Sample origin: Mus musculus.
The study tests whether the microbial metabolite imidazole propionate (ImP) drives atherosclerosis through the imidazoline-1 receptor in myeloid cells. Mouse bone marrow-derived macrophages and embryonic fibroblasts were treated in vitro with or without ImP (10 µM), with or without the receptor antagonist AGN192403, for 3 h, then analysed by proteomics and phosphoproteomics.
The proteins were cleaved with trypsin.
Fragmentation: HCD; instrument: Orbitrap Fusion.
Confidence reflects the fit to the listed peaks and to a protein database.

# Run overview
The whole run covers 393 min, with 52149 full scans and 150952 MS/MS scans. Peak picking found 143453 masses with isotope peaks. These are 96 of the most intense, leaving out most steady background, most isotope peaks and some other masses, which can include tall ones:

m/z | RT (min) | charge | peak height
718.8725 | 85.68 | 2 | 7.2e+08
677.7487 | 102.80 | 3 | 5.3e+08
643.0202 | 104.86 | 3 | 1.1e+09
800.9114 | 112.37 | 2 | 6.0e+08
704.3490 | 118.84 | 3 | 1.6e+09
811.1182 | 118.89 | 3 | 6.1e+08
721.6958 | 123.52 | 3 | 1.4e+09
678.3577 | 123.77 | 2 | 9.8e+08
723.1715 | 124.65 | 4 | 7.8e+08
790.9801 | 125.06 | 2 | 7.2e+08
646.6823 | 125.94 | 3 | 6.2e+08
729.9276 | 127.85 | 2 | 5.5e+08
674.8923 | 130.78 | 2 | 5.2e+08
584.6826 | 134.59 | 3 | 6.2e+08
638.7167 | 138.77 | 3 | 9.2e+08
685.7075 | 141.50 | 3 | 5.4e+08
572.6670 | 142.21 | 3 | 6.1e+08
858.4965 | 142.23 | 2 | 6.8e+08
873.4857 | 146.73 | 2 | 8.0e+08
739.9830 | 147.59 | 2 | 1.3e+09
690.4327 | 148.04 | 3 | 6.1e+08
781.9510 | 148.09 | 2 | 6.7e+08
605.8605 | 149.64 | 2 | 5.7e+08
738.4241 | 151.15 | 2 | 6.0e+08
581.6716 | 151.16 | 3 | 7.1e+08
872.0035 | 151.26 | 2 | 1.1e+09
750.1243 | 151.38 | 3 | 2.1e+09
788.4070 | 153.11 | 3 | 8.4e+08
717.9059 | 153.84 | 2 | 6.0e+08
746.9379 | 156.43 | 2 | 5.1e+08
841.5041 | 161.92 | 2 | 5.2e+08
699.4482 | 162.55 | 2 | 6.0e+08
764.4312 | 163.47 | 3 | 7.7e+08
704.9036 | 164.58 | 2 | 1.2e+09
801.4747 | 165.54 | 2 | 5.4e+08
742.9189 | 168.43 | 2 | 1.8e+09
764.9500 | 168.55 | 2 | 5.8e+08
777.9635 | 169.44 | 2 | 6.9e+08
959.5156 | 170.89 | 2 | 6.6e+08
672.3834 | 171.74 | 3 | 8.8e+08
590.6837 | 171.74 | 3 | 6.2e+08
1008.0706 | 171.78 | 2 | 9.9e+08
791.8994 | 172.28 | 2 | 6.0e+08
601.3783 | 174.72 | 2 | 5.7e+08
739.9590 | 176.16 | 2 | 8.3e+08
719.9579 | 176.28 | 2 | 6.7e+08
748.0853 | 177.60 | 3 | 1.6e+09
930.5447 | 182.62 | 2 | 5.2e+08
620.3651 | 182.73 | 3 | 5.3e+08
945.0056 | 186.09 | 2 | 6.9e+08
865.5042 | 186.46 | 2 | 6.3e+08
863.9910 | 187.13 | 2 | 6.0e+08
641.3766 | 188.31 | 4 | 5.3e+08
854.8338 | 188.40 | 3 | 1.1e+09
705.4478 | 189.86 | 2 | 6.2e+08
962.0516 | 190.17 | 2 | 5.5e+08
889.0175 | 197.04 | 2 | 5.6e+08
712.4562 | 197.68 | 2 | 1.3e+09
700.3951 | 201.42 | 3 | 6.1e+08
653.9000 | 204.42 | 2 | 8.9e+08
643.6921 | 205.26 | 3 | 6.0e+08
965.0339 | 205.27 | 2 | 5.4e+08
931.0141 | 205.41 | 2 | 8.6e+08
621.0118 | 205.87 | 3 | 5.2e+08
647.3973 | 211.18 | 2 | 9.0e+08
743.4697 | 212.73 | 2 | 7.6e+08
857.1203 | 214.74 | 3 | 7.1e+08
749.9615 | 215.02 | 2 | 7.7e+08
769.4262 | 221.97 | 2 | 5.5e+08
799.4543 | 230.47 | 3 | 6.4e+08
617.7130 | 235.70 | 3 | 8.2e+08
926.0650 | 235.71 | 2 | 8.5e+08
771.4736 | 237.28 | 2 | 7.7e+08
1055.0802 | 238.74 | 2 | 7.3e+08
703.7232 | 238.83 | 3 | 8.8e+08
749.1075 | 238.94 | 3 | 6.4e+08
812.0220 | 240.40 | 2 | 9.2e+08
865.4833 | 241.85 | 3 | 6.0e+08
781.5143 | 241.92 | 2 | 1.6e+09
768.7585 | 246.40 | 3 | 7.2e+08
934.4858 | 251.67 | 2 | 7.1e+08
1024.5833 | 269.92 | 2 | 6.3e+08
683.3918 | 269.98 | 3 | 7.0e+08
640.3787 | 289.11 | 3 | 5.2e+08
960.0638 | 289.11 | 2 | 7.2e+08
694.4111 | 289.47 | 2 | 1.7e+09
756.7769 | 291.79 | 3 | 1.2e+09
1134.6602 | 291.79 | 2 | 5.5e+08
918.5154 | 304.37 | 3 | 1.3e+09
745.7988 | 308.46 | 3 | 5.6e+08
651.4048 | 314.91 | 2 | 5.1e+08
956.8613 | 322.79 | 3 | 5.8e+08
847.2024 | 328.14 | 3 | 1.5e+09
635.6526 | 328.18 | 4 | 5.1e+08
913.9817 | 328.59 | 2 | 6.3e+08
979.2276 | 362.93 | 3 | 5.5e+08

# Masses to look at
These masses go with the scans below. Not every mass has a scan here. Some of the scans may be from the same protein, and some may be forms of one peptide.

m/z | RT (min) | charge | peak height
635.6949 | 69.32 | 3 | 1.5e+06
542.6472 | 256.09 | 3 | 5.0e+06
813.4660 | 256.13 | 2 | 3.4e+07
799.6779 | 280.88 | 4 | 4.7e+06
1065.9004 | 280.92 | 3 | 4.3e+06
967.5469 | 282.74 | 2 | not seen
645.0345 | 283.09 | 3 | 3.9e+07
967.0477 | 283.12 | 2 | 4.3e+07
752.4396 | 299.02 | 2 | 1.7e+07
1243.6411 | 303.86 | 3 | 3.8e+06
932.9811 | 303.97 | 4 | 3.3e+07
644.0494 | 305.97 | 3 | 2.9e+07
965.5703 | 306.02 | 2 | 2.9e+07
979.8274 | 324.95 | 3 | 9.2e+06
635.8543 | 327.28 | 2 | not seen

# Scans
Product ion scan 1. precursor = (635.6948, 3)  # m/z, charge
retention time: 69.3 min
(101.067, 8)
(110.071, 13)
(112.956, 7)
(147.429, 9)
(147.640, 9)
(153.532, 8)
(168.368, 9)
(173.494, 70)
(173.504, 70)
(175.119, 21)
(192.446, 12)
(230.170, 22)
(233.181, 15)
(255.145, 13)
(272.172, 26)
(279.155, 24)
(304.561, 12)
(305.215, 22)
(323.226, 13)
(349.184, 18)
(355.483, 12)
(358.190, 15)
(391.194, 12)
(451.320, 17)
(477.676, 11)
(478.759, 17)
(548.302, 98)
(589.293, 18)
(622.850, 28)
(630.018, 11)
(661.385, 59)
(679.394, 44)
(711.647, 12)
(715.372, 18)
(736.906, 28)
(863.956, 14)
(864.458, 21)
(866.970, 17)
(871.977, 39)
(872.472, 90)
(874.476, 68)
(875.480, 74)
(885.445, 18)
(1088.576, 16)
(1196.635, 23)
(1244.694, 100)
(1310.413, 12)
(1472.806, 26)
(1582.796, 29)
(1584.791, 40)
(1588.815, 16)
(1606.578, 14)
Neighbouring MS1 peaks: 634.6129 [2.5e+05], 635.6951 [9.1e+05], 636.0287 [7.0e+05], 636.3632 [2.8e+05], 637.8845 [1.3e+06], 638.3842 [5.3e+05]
Interpreted peaks: 175.119 is y1, 255.145 is y2-NH3, 272.172 is y2, 305.215 is intact tag, 548.302 is b2, 622.850 is y8++, 630.018 is p-NH3+++, 661.385 is b3, 679.394 is y9++, 736.906 is y10++, 872.472 is b5, 1244.694 is y8, 1472.806 is y10
Ranking: {"[+304.2071]-QDLPNAEEK[+304.2071]PR": "99%"}

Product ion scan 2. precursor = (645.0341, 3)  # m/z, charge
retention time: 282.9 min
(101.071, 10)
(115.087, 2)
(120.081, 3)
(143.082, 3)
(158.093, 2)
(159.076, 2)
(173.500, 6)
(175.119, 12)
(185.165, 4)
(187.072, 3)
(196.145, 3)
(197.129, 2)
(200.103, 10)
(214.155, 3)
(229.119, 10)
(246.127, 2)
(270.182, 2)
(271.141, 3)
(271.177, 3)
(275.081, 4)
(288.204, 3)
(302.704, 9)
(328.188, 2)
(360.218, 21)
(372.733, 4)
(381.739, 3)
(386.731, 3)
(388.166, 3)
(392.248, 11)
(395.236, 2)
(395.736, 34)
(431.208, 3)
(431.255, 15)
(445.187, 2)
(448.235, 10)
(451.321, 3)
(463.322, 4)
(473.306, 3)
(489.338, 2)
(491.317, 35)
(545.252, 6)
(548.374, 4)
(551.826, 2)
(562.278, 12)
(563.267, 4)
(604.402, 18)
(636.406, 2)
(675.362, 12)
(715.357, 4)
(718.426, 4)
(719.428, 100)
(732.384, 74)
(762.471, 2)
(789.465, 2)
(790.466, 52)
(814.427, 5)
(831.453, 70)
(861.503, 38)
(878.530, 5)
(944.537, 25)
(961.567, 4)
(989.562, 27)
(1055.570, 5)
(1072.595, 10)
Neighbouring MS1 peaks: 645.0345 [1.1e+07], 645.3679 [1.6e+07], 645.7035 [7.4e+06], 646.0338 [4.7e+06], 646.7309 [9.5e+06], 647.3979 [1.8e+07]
Interpreted peaks: 101.071 is imm(Q), 115.087 is AA-CO internal, 143.082 is AA internal, 158.093 is y1-NH3, 159.076 is DA-CO internal, 175.119 is y1, 187.072 is DA internal, 200.103 is AQ internal, 229.119 is LD internal, 270.182 is IVG internal, 271.141 is AAQ internal, 271.177 is y2-NH3, 275.081 is NC[+57.0215] internal, 288.204 is y2, 328.188 is VLD internal, 388.166 is LNC[+57.0215] internal, 392.248 is b1, 431.208 is y3-NH3, 445.187 is GLNC[+57.0215] internal, 448.235 is y3, 463.322 is a2, 473.306 is b2-H2O, 491.317 is b2, 545.252 is y4-NH3, 562.278 is y4, 604.402 is b3, 675.362 is y5, 715.357 is y6-NH3, 719.428 is b4, 732.384 is y6, 762.471 is a5, 790.466 is b5, 814.427 is y7-NH3, 831.453 is y7, 861.503 is b6, 944.537 is y8, 961.567 is a7, 989.562 is b7, 1055.570 is y9-NH3, 1072.595 is y9
Ranking: {"[+304.2071]-SVLDAAQIVGLNC[+57.0215]LR": "99%"}

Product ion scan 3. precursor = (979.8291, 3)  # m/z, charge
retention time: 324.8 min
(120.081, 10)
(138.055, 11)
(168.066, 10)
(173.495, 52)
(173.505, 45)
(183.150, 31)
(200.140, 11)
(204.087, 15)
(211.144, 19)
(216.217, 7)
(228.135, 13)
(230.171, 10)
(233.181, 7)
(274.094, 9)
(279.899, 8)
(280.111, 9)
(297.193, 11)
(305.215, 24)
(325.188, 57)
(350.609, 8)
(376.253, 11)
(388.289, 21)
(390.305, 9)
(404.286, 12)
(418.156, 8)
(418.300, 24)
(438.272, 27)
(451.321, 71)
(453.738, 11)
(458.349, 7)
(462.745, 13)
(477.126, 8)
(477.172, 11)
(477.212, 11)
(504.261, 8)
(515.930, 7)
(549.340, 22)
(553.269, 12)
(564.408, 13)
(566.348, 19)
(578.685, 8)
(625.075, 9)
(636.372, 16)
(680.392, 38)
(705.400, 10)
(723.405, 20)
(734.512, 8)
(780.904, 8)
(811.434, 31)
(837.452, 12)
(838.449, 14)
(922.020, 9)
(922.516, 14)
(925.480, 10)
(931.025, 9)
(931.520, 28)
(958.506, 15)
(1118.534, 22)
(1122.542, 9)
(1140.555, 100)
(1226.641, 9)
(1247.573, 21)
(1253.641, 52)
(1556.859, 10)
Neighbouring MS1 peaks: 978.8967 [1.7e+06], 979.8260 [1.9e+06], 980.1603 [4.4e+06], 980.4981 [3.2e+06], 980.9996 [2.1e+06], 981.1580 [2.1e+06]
Interpreted peaks: 120.081 is imm(F), 183.150 is LP-CO internal, 200.140 is LN-CO internal, 211.144 is LP internal, 228.135 is LN internal, 305.215 is intact tag, 325.188 is PLN internal, 390.305 is a1, 418.156 is NSTD internal, 418.300 is b1, 438.272 is LPLN internal, 451.321 is y1, 549.340 is b2, 566.348 is y2, 636.372 is b3, 680.392 is y3, 705.400 is b4-H2O, 723.405 is b4, 811.434 is y4, 837.452 is b5, 958.506 is y5, 1118.534 is y6, 1122.542 is b8-H2O, 1140.555 is b8, 1247.573 is y7, 1253.641 is b9
Ranking: {"[+304.2071]-LMSSNSTDLPLNIEC[+57.0215]FMNDK[+304.2071]": "99%"}

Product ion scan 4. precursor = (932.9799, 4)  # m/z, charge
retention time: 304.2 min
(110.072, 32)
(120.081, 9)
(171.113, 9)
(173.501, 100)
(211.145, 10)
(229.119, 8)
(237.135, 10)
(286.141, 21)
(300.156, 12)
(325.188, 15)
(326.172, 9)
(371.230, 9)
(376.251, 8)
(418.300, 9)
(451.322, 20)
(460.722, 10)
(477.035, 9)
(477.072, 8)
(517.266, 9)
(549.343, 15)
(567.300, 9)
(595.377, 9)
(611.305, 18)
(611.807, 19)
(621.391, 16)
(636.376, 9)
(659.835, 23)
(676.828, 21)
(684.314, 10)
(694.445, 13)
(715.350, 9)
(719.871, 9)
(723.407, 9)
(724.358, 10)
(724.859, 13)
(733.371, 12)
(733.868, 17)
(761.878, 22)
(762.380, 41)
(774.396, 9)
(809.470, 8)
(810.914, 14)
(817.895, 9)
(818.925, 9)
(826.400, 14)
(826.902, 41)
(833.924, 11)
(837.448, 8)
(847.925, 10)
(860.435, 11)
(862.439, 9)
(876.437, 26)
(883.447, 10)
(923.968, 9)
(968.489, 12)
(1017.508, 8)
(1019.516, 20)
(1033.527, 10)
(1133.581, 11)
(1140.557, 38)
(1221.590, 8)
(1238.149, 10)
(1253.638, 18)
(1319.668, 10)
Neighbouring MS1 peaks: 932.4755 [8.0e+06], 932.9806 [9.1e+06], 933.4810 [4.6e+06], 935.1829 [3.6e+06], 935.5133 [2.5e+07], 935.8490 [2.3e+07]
Compared with scan 3, the neutral mass is about 791.43 Da heavier. Recurring here: scan 3's b1, b2, b3, b4, b5, b8, b9 and y1.
Interpreted peaks: 120.081 is imm(F), 326.172 is DLP internal, 418.300 is b1, 451.322 is y1, 549.343 is b2, 595.377 is y3, 621.391 is y6++, 636.376 is b3, 694.445 is y4, 723.407 is b4, 809.470 is y5, 837.448 is b5, 1019.516 is y12++, 1133.581 is y14++, 1140.557 is b8, 1253.638 is b9
Ranking: {"[+304.2071]-LMSSNSTDLPLN[+0.9840]IEC[+57.0215]FMNDK[+304.2071]DVSGK[+304.2071]": "65%", "[+304.2071]-LMSSNSTDLPLNIEC[+57.0215]FMNDK[+304.2071]DVSGK[+304.2071] with an M+1 precursor": "15%", "[+304.2071]-LMSSNSTDLPLNIEC[+57.0215]FMN[+0.9840]DK[+304.2071]DVSGK[+304.2071]": "10%"}

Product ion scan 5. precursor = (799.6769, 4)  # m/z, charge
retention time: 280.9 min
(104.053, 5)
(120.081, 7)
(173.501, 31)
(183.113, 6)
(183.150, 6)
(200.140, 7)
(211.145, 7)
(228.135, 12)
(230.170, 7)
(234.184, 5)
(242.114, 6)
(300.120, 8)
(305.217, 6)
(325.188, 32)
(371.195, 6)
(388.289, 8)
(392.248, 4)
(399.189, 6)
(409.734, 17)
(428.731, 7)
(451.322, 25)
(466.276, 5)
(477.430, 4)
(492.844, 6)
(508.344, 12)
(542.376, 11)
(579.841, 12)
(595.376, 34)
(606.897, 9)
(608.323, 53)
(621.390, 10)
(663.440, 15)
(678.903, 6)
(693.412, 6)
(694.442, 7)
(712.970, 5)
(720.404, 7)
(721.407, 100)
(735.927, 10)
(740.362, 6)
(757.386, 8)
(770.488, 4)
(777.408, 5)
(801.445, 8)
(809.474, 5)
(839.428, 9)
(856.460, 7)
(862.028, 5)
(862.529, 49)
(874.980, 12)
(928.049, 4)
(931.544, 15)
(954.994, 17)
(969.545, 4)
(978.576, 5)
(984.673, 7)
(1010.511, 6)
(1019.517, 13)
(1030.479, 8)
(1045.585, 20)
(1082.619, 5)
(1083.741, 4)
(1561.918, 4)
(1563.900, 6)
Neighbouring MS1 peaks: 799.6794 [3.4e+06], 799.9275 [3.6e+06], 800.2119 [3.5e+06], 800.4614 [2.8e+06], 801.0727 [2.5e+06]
Interpreted peaks: 104.053 is imm(M), 120.081 is imm(F), 183.150 is LP-CO internal, 200.140 is LN-CO internal, 211.145 is LP internal, 228.135 is LN internal, 305.217 is intact tag, 325.188 is PLN internal, 392.248 is b1, 451.322 is y1, 508.344 is y2, 595.376 is y3, 608.323 is b3, 621.390 is y6++, 678.903 is y7++, 693.412 is a4, 694.442 is y4, 721.407 is b4, 735.927 is y8++, 777.408 is NDK[+304.2071]D internal, 801.445 is y9++, 809.474 is y5, 874.980 is y10++, 931.544 is b6, 954.994 is y11++, 1010.511 is y12-H2O++, 1019.517 is y12++, 1045.585 is b7
Ranking: {"[+304.2071]-STDLPLNIEC[+57.0215]FMNDK[+304.2071]DVSGK[+304.2071]": "99%"}

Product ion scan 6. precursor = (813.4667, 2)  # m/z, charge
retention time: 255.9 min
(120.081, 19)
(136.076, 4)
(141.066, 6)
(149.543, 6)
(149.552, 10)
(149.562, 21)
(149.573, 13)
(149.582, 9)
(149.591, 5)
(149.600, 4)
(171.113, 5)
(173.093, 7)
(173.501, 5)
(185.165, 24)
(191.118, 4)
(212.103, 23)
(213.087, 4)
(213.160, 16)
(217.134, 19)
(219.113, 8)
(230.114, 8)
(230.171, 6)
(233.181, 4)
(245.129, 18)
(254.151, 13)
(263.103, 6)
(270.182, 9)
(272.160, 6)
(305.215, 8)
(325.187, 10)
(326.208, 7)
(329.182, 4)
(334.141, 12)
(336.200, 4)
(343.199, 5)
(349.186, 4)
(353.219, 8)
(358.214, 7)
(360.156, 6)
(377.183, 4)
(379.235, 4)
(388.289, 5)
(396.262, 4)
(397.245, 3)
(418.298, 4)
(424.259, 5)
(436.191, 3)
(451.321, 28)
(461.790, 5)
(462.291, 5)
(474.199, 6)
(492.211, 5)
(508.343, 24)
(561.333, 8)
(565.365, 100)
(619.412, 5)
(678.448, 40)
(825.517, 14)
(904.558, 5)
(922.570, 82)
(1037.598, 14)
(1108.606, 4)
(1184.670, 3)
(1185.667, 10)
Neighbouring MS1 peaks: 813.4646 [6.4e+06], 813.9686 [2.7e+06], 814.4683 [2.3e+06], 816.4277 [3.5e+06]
Interpreted peaks: 120.081 is imm(F), 171.113 is LG internal, 173.093 is TA internal, 185.165 is a2, 191.118 is AF-CO internal, 212.103 is GTA-H2O internal, 213.087 is DP internal, 213.160 is b2, 217.134 is PF-CO internal, 219.113 is AF internal, 230.114 is GTA internal, 245.129 is PF internal, 254.151 is LGT-H2O internal, 263.103 is FD internal, 270.182 is b3, 272.160 is LGT internal, 305.215 is intact tag, 334.141 is AFD internal, 343.199 is LGTA internal, 353.219 is b4-H2O, 358.214 is PFL internal, 360.156 is FDP internal, 377.183 is GTAF internal, 424.259 is b5-H2O, 451.321 is y1, 461.790 is y6++, 462.291 is y6++ 13C, 508.343 is y2, 565.365 is y3, 678.448 is y4, 825.517 is y5, 922.570 is y6, 1037.598 is y7, 1184.670 is y8
Ranking: {"VLGTAFDPFLGGK[+304.2071]": "99%"}

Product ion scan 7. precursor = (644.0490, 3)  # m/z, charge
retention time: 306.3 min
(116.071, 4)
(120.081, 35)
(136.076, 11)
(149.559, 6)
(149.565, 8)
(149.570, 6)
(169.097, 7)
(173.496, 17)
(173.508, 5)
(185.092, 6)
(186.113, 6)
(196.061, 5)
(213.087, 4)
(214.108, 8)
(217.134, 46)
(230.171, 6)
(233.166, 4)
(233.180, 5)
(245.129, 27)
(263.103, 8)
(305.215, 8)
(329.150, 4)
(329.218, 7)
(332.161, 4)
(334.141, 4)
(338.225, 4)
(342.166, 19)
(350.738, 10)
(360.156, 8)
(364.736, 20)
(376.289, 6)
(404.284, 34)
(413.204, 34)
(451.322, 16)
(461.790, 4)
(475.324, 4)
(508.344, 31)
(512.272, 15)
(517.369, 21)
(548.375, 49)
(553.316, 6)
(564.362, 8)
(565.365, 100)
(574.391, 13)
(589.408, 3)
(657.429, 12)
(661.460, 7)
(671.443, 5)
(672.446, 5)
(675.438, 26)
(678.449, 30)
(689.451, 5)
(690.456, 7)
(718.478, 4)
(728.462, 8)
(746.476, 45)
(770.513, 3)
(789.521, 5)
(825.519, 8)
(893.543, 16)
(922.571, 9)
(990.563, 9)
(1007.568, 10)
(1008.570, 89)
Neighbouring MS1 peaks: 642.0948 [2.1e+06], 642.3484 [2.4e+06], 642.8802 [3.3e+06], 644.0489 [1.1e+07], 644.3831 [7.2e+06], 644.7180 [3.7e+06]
Compared with scan 6, this peptide measures about 304.21 Da heavier. Recurring here: scan 6's y1, y2, y3, y4, y5, y6 and y6++. Shifted by that mass: scan 6's b2 to 517.369, b3 to 574.391.
Interpreted peaks: 120.081 is imm(F), 185.092 is DP-CO internal, 213.087 is DP internal, 217.134 is PF-CO internal, 245.129 is PF internal, 263.103 is FD internal, 305.215 is intact tag, 334.141 is AFD internal, 360.156 is FDP internal, 376.289 is a1, 404.284 is b1, 451.322 is y1, 461.790 is y6++, 508.344 is y2, 517.369 is b2, 565.365 is y3, 574.391 is b3, 657.429 is b4-H2O, 675.438 is b4, 678.449 is y4, 718.478 is a5, 728.462 is b5-H2O, 746.476 is b5, 825.519 is y5, 893.543 is b6, 922.571 is y6, 990.563 is b7-H2O, 1008.570 is b7
Ranking: {"[+304.2071]-VLGTAFDPFLGGK[+304.2071]": "99%"}

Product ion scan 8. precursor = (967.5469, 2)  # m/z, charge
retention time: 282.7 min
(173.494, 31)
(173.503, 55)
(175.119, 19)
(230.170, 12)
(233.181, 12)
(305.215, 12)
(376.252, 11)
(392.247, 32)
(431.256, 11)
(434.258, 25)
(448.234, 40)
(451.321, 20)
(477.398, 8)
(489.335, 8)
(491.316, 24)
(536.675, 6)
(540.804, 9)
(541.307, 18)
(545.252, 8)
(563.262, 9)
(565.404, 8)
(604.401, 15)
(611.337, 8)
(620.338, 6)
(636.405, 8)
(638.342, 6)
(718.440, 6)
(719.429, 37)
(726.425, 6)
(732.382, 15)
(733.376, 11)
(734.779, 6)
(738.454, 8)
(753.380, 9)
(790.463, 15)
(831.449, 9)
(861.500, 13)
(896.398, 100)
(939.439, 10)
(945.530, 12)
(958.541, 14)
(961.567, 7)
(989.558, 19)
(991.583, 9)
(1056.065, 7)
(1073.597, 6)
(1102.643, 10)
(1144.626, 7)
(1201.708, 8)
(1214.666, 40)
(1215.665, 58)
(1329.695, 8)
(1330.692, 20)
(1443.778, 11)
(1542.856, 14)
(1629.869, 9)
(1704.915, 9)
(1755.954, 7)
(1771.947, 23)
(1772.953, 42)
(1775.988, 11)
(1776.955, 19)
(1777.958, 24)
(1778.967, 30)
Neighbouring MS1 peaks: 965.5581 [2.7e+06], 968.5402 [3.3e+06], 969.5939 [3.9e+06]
Against scan 2, this peptide measures about 1.00 Da heavier. Shared peaks include that scan's b2, b3, b4, b5, b6, b7, y1 and y3. Shifted by that mass: scan 2's y6 to 733.376, y8 to 945.530, y9 to 1073.597.
Interpreted peaks: 175.119 is y1, 305.215 is intact tag, 392.247 is b1, 448.234 is y3, 491.316 is b2, 545.252 is y4-H2O, 563.262 is y4, 604.401 is b3, 719.429 is b4, 733.376 is y6, 790.463 is b5, 861.500 is b6, 945.530 is y8, 958.541 is p-H2O++, 961.567 is a7, 989.558 is b7, 1073.597 is y9, 1102.643 is b8, 1144.626 is y10, 1201.708 is b9, 1215.665 is y11, 1330.692 is y12, 1443.778 is y13, 1542.856 is y14, 1629.869 is b13-NH3
Ranking: {"[+304.2071]-SVLDAAQIVGLN[+0.9840]C[+57.0215]LR": "85%", "something else": "15%"}

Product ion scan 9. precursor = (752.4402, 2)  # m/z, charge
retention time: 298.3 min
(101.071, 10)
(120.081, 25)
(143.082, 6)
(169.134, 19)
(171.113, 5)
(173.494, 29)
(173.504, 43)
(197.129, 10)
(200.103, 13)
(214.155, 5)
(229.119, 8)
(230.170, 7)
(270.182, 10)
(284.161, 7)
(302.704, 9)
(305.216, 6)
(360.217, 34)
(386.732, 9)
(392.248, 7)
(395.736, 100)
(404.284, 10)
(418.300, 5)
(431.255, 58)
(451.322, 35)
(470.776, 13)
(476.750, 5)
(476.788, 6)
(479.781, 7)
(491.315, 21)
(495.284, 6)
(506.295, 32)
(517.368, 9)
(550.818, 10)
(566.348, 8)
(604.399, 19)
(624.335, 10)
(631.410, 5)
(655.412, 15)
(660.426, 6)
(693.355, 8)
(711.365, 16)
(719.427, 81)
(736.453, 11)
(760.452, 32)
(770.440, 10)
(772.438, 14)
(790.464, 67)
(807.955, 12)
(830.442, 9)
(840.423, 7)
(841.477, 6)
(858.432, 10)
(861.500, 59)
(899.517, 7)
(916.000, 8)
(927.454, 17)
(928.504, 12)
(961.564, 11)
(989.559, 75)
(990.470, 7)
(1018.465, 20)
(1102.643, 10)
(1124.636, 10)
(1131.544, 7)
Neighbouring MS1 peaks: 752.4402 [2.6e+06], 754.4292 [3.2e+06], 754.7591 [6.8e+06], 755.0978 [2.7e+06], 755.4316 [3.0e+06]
Relative to scan 2, this peptide measures about 429.21 Da lighter. The peaks in common include scan 2's b1, b2, b3, b4, b5, b6 and b7.
Interpreted peaks: 101.071 is imm(Q), 229.119 is y2-NH3, 270.182 is IVG internal, 305.216 is intact tag, 392.248 is b1, 491.315 is b2, 604.399 is b3, 719.427 is b4, 790.464 is b5, 861.500 is b6, 961.564 is a7, 989.559 is b7, 1102.643 is b8
Ranking: {"[+304.2071]-SVLDAAQIVGLN": "99%"}

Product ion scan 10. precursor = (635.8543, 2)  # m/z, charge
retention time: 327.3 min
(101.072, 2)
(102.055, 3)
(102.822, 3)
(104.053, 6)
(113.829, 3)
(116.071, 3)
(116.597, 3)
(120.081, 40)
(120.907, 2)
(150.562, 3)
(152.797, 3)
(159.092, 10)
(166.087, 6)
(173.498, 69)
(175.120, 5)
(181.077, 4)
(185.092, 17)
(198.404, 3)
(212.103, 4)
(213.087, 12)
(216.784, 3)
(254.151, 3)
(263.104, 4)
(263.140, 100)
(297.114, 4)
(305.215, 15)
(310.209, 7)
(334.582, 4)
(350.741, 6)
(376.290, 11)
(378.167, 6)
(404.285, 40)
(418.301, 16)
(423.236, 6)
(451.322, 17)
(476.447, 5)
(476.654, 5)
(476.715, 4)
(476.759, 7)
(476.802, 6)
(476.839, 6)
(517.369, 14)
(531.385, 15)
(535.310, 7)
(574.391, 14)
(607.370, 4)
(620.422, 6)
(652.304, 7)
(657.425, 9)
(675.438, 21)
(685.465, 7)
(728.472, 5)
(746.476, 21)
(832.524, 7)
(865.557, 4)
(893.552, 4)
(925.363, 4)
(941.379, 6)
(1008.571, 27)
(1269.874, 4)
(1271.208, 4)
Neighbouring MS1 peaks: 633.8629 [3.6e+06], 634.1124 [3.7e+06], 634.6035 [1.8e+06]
Compared with scan 7, this peptide measures about 659.43 Da lighter. Recurring here: scan 7's b1, b2, b3, b4, b5, b6 and b7. Shifted by that mass: scan 7's y5 to 166.087 (y1 here), y6 to 263.140 (y2 here).
Interpreted peaks: 120.081 is imm(F), 166.087 is y1, 185.092 is DP-CO internal, 213.087 is DP internal, 263.104 is FD internal, 263.140 is y2, 305.215 is intact tag, 376.290 is a1, 378.167 is y3, 404.285 is b1, 517.369 is b2, 574.391 is b3, 657.425 is b4-H2O, 675.438 is b4, 728.472 is b5-H2O, 746.476 is b5, 893.552 is b6, 1008.571 is b7
Ranking: {"[+304.2071]-VLGTAFDPF": "99%"}

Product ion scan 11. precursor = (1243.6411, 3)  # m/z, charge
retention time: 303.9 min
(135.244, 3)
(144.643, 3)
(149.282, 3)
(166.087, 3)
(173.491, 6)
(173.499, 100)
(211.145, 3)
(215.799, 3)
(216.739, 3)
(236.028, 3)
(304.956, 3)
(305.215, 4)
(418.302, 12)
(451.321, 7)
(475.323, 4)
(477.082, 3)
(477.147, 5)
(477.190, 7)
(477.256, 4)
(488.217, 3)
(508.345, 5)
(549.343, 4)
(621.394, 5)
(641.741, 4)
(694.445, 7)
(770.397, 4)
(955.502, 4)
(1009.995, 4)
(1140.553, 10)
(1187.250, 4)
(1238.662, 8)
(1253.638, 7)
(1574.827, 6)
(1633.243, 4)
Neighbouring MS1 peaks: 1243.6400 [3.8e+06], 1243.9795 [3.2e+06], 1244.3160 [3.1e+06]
Against scan 5, this peptide measures about 533.22 Da heavier. The peaks in common include that scan's y1, y2, y4 and y6++.
Interpreted peaks: 305.215 is intact tag, 418.302 is b1, 451.321 is y1, 508.345 is y2, 549.343 is b2, 621.394 is y6++, 694.445 is y4, 955.502 is y11++, 1140.553 is b8, 1238.662 is y16++, 1253.638 is b9
Ranking: {"[+304.2071]-LMSSNSTDLPLNIEC[+57.0215]FMN[+0.9840]DK[+304.2071]DVSGK[+304.2071]": "65%", "[+304.2071]-LMSSNSTDLPLN[+0.9840]IEC[+57.0215]FMNDK[+304.2071]DVSGK[+304.2071]": "20%", "something else": "15%"}

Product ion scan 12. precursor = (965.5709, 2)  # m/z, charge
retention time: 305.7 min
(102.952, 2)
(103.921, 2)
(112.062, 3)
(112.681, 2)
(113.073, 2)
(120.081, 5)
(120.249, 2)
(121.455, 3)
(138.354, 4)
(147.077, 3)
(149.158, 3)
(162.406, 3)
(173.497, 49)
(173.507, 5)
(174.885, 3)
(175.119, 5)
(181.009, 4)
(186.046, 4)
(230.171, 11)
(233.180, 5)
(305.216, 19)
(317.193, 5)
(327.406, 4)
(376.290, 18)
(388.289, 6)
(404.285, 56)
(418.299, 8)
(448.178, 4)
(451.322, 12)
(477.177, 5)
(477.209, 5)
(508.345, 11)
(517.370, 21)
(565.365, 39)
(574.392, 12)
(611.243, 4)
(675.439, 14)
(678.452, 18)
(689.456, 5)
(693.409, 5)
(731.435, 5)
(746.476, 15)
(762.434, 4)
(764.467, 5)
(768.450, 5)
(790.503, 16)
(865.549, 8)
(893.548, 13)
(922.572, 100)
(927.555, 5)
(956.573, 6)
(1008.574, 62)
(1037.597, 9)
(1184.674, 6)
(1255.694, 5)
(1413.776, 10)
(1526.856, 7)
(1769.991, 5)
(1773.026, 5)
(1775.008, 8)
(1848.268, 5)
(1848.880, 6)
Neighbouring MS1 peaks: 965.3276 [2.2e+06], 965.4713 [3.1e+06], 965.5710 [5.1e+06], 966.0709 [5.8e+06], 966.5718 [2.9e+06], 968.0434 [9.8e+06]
Same neutral mass as scan 7, in a different charge state. Recurring here: that scan's b5, b6, b7, y1, y2, y3, y4 and y6.
Interpreted peaks: 120.081 is imm(F), 305.216 is intact tag, 376.290 is a1, 404.285 is b1, 451.322 is y1, 508.345 is y2, 517.370 is b2, 565.365 is y3, 574.392 is b3, 675.439 is b4, 678.452 is y4, 746.476 is b5, 865.549 is a6, 893.548 is b6, 922.572 is y6, 956.573 is p-H2O++, 1008.574 is b7, 1037.597 is y7, 1184.674 is y8, 1413.776 is y11, 1526.856 is y12
Ranking: {"[+304.2071]-VLGTAFDPFLGGK[+304.2071]": "99%"}

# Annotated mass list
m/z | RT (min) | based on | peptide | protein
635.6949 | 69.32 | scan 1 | [+304.2071]-QDLPNAEEK[+304.2071]PR | Hsph1
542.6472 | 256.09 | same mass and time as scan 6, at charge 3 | VLGTAFDPFLGGK[+304.2071] | Hsph1
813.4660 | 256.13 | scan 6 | VLGTAFDPFLGGK[+304.2071] | Hsph1
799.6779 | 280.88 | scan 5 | [+304.2071]-STDLPLNIEC[+57.0215]FMNDK[+304.2071]DVSGK[+304.2071] | Hsph1
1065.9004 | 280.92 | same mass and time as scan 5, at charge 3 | [+304.2071]-STDLPLNIEC[+57.0215]FMNDK[+304.2071]DVSGK[+304.2071] | Hsph1
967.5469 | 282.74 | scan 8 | [+304.2071]-SVLDAAQIVGLN[+0.9840]C[+57.0215]LR | Hsph1
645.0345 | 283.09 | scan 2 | [+304.2071]-SVLDAAQIVGLNC[+57.0215]LR | Hsph1
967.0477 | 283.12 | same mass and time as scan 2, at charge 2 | [+304.2071]-SVLDAAQIVGLNC[+57.0215]LR | Hsph1
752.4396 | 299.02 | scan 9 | [+304.2071]-SVLDAAQIVGLN | Hsph1
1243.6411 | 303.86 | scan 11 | [+304.2071]-LMSSNSTDLPLNIEC[+57.0215]FMN[+0.9840]DK[+304.2071]DVSGK[+304.2071] (uncertain) | Hsph1
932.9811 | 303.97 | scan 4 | [+304.2071]-LMSSNSTDLPLN[+0.9840]IEC[+57.0215]FMNDK[+304.2071]DVSGK[+304.2071] (modification uncertain) | Hsph1
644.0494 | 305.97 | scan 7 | [+304.2071]-VLGTAFDPFLGGK[+304.2071] | Hsph1
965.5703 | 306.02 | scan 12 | [+304.2071]-VLGTAFDPFLGGK[+304.2071] | Hsph1
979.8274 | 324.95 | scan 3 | [+304.2071]-LMSSNSTDLPLNIEC[+57.0215]FMNDK[+304.2071] | Hsph1
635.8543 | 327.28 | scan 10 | [+304.2071]-VLGTAFDPF | Hsph1

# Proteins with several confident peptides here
- Scans 1, 2, 3, 4, 5, 6, 7, 8, 9, 10, 11 and 12: 8 peptides of Heat shock protein 105 kDa (Hsph1, Q61699). These scans cover residues 155-169, 186-196, 222-234 and 276-300 of its 858 residues.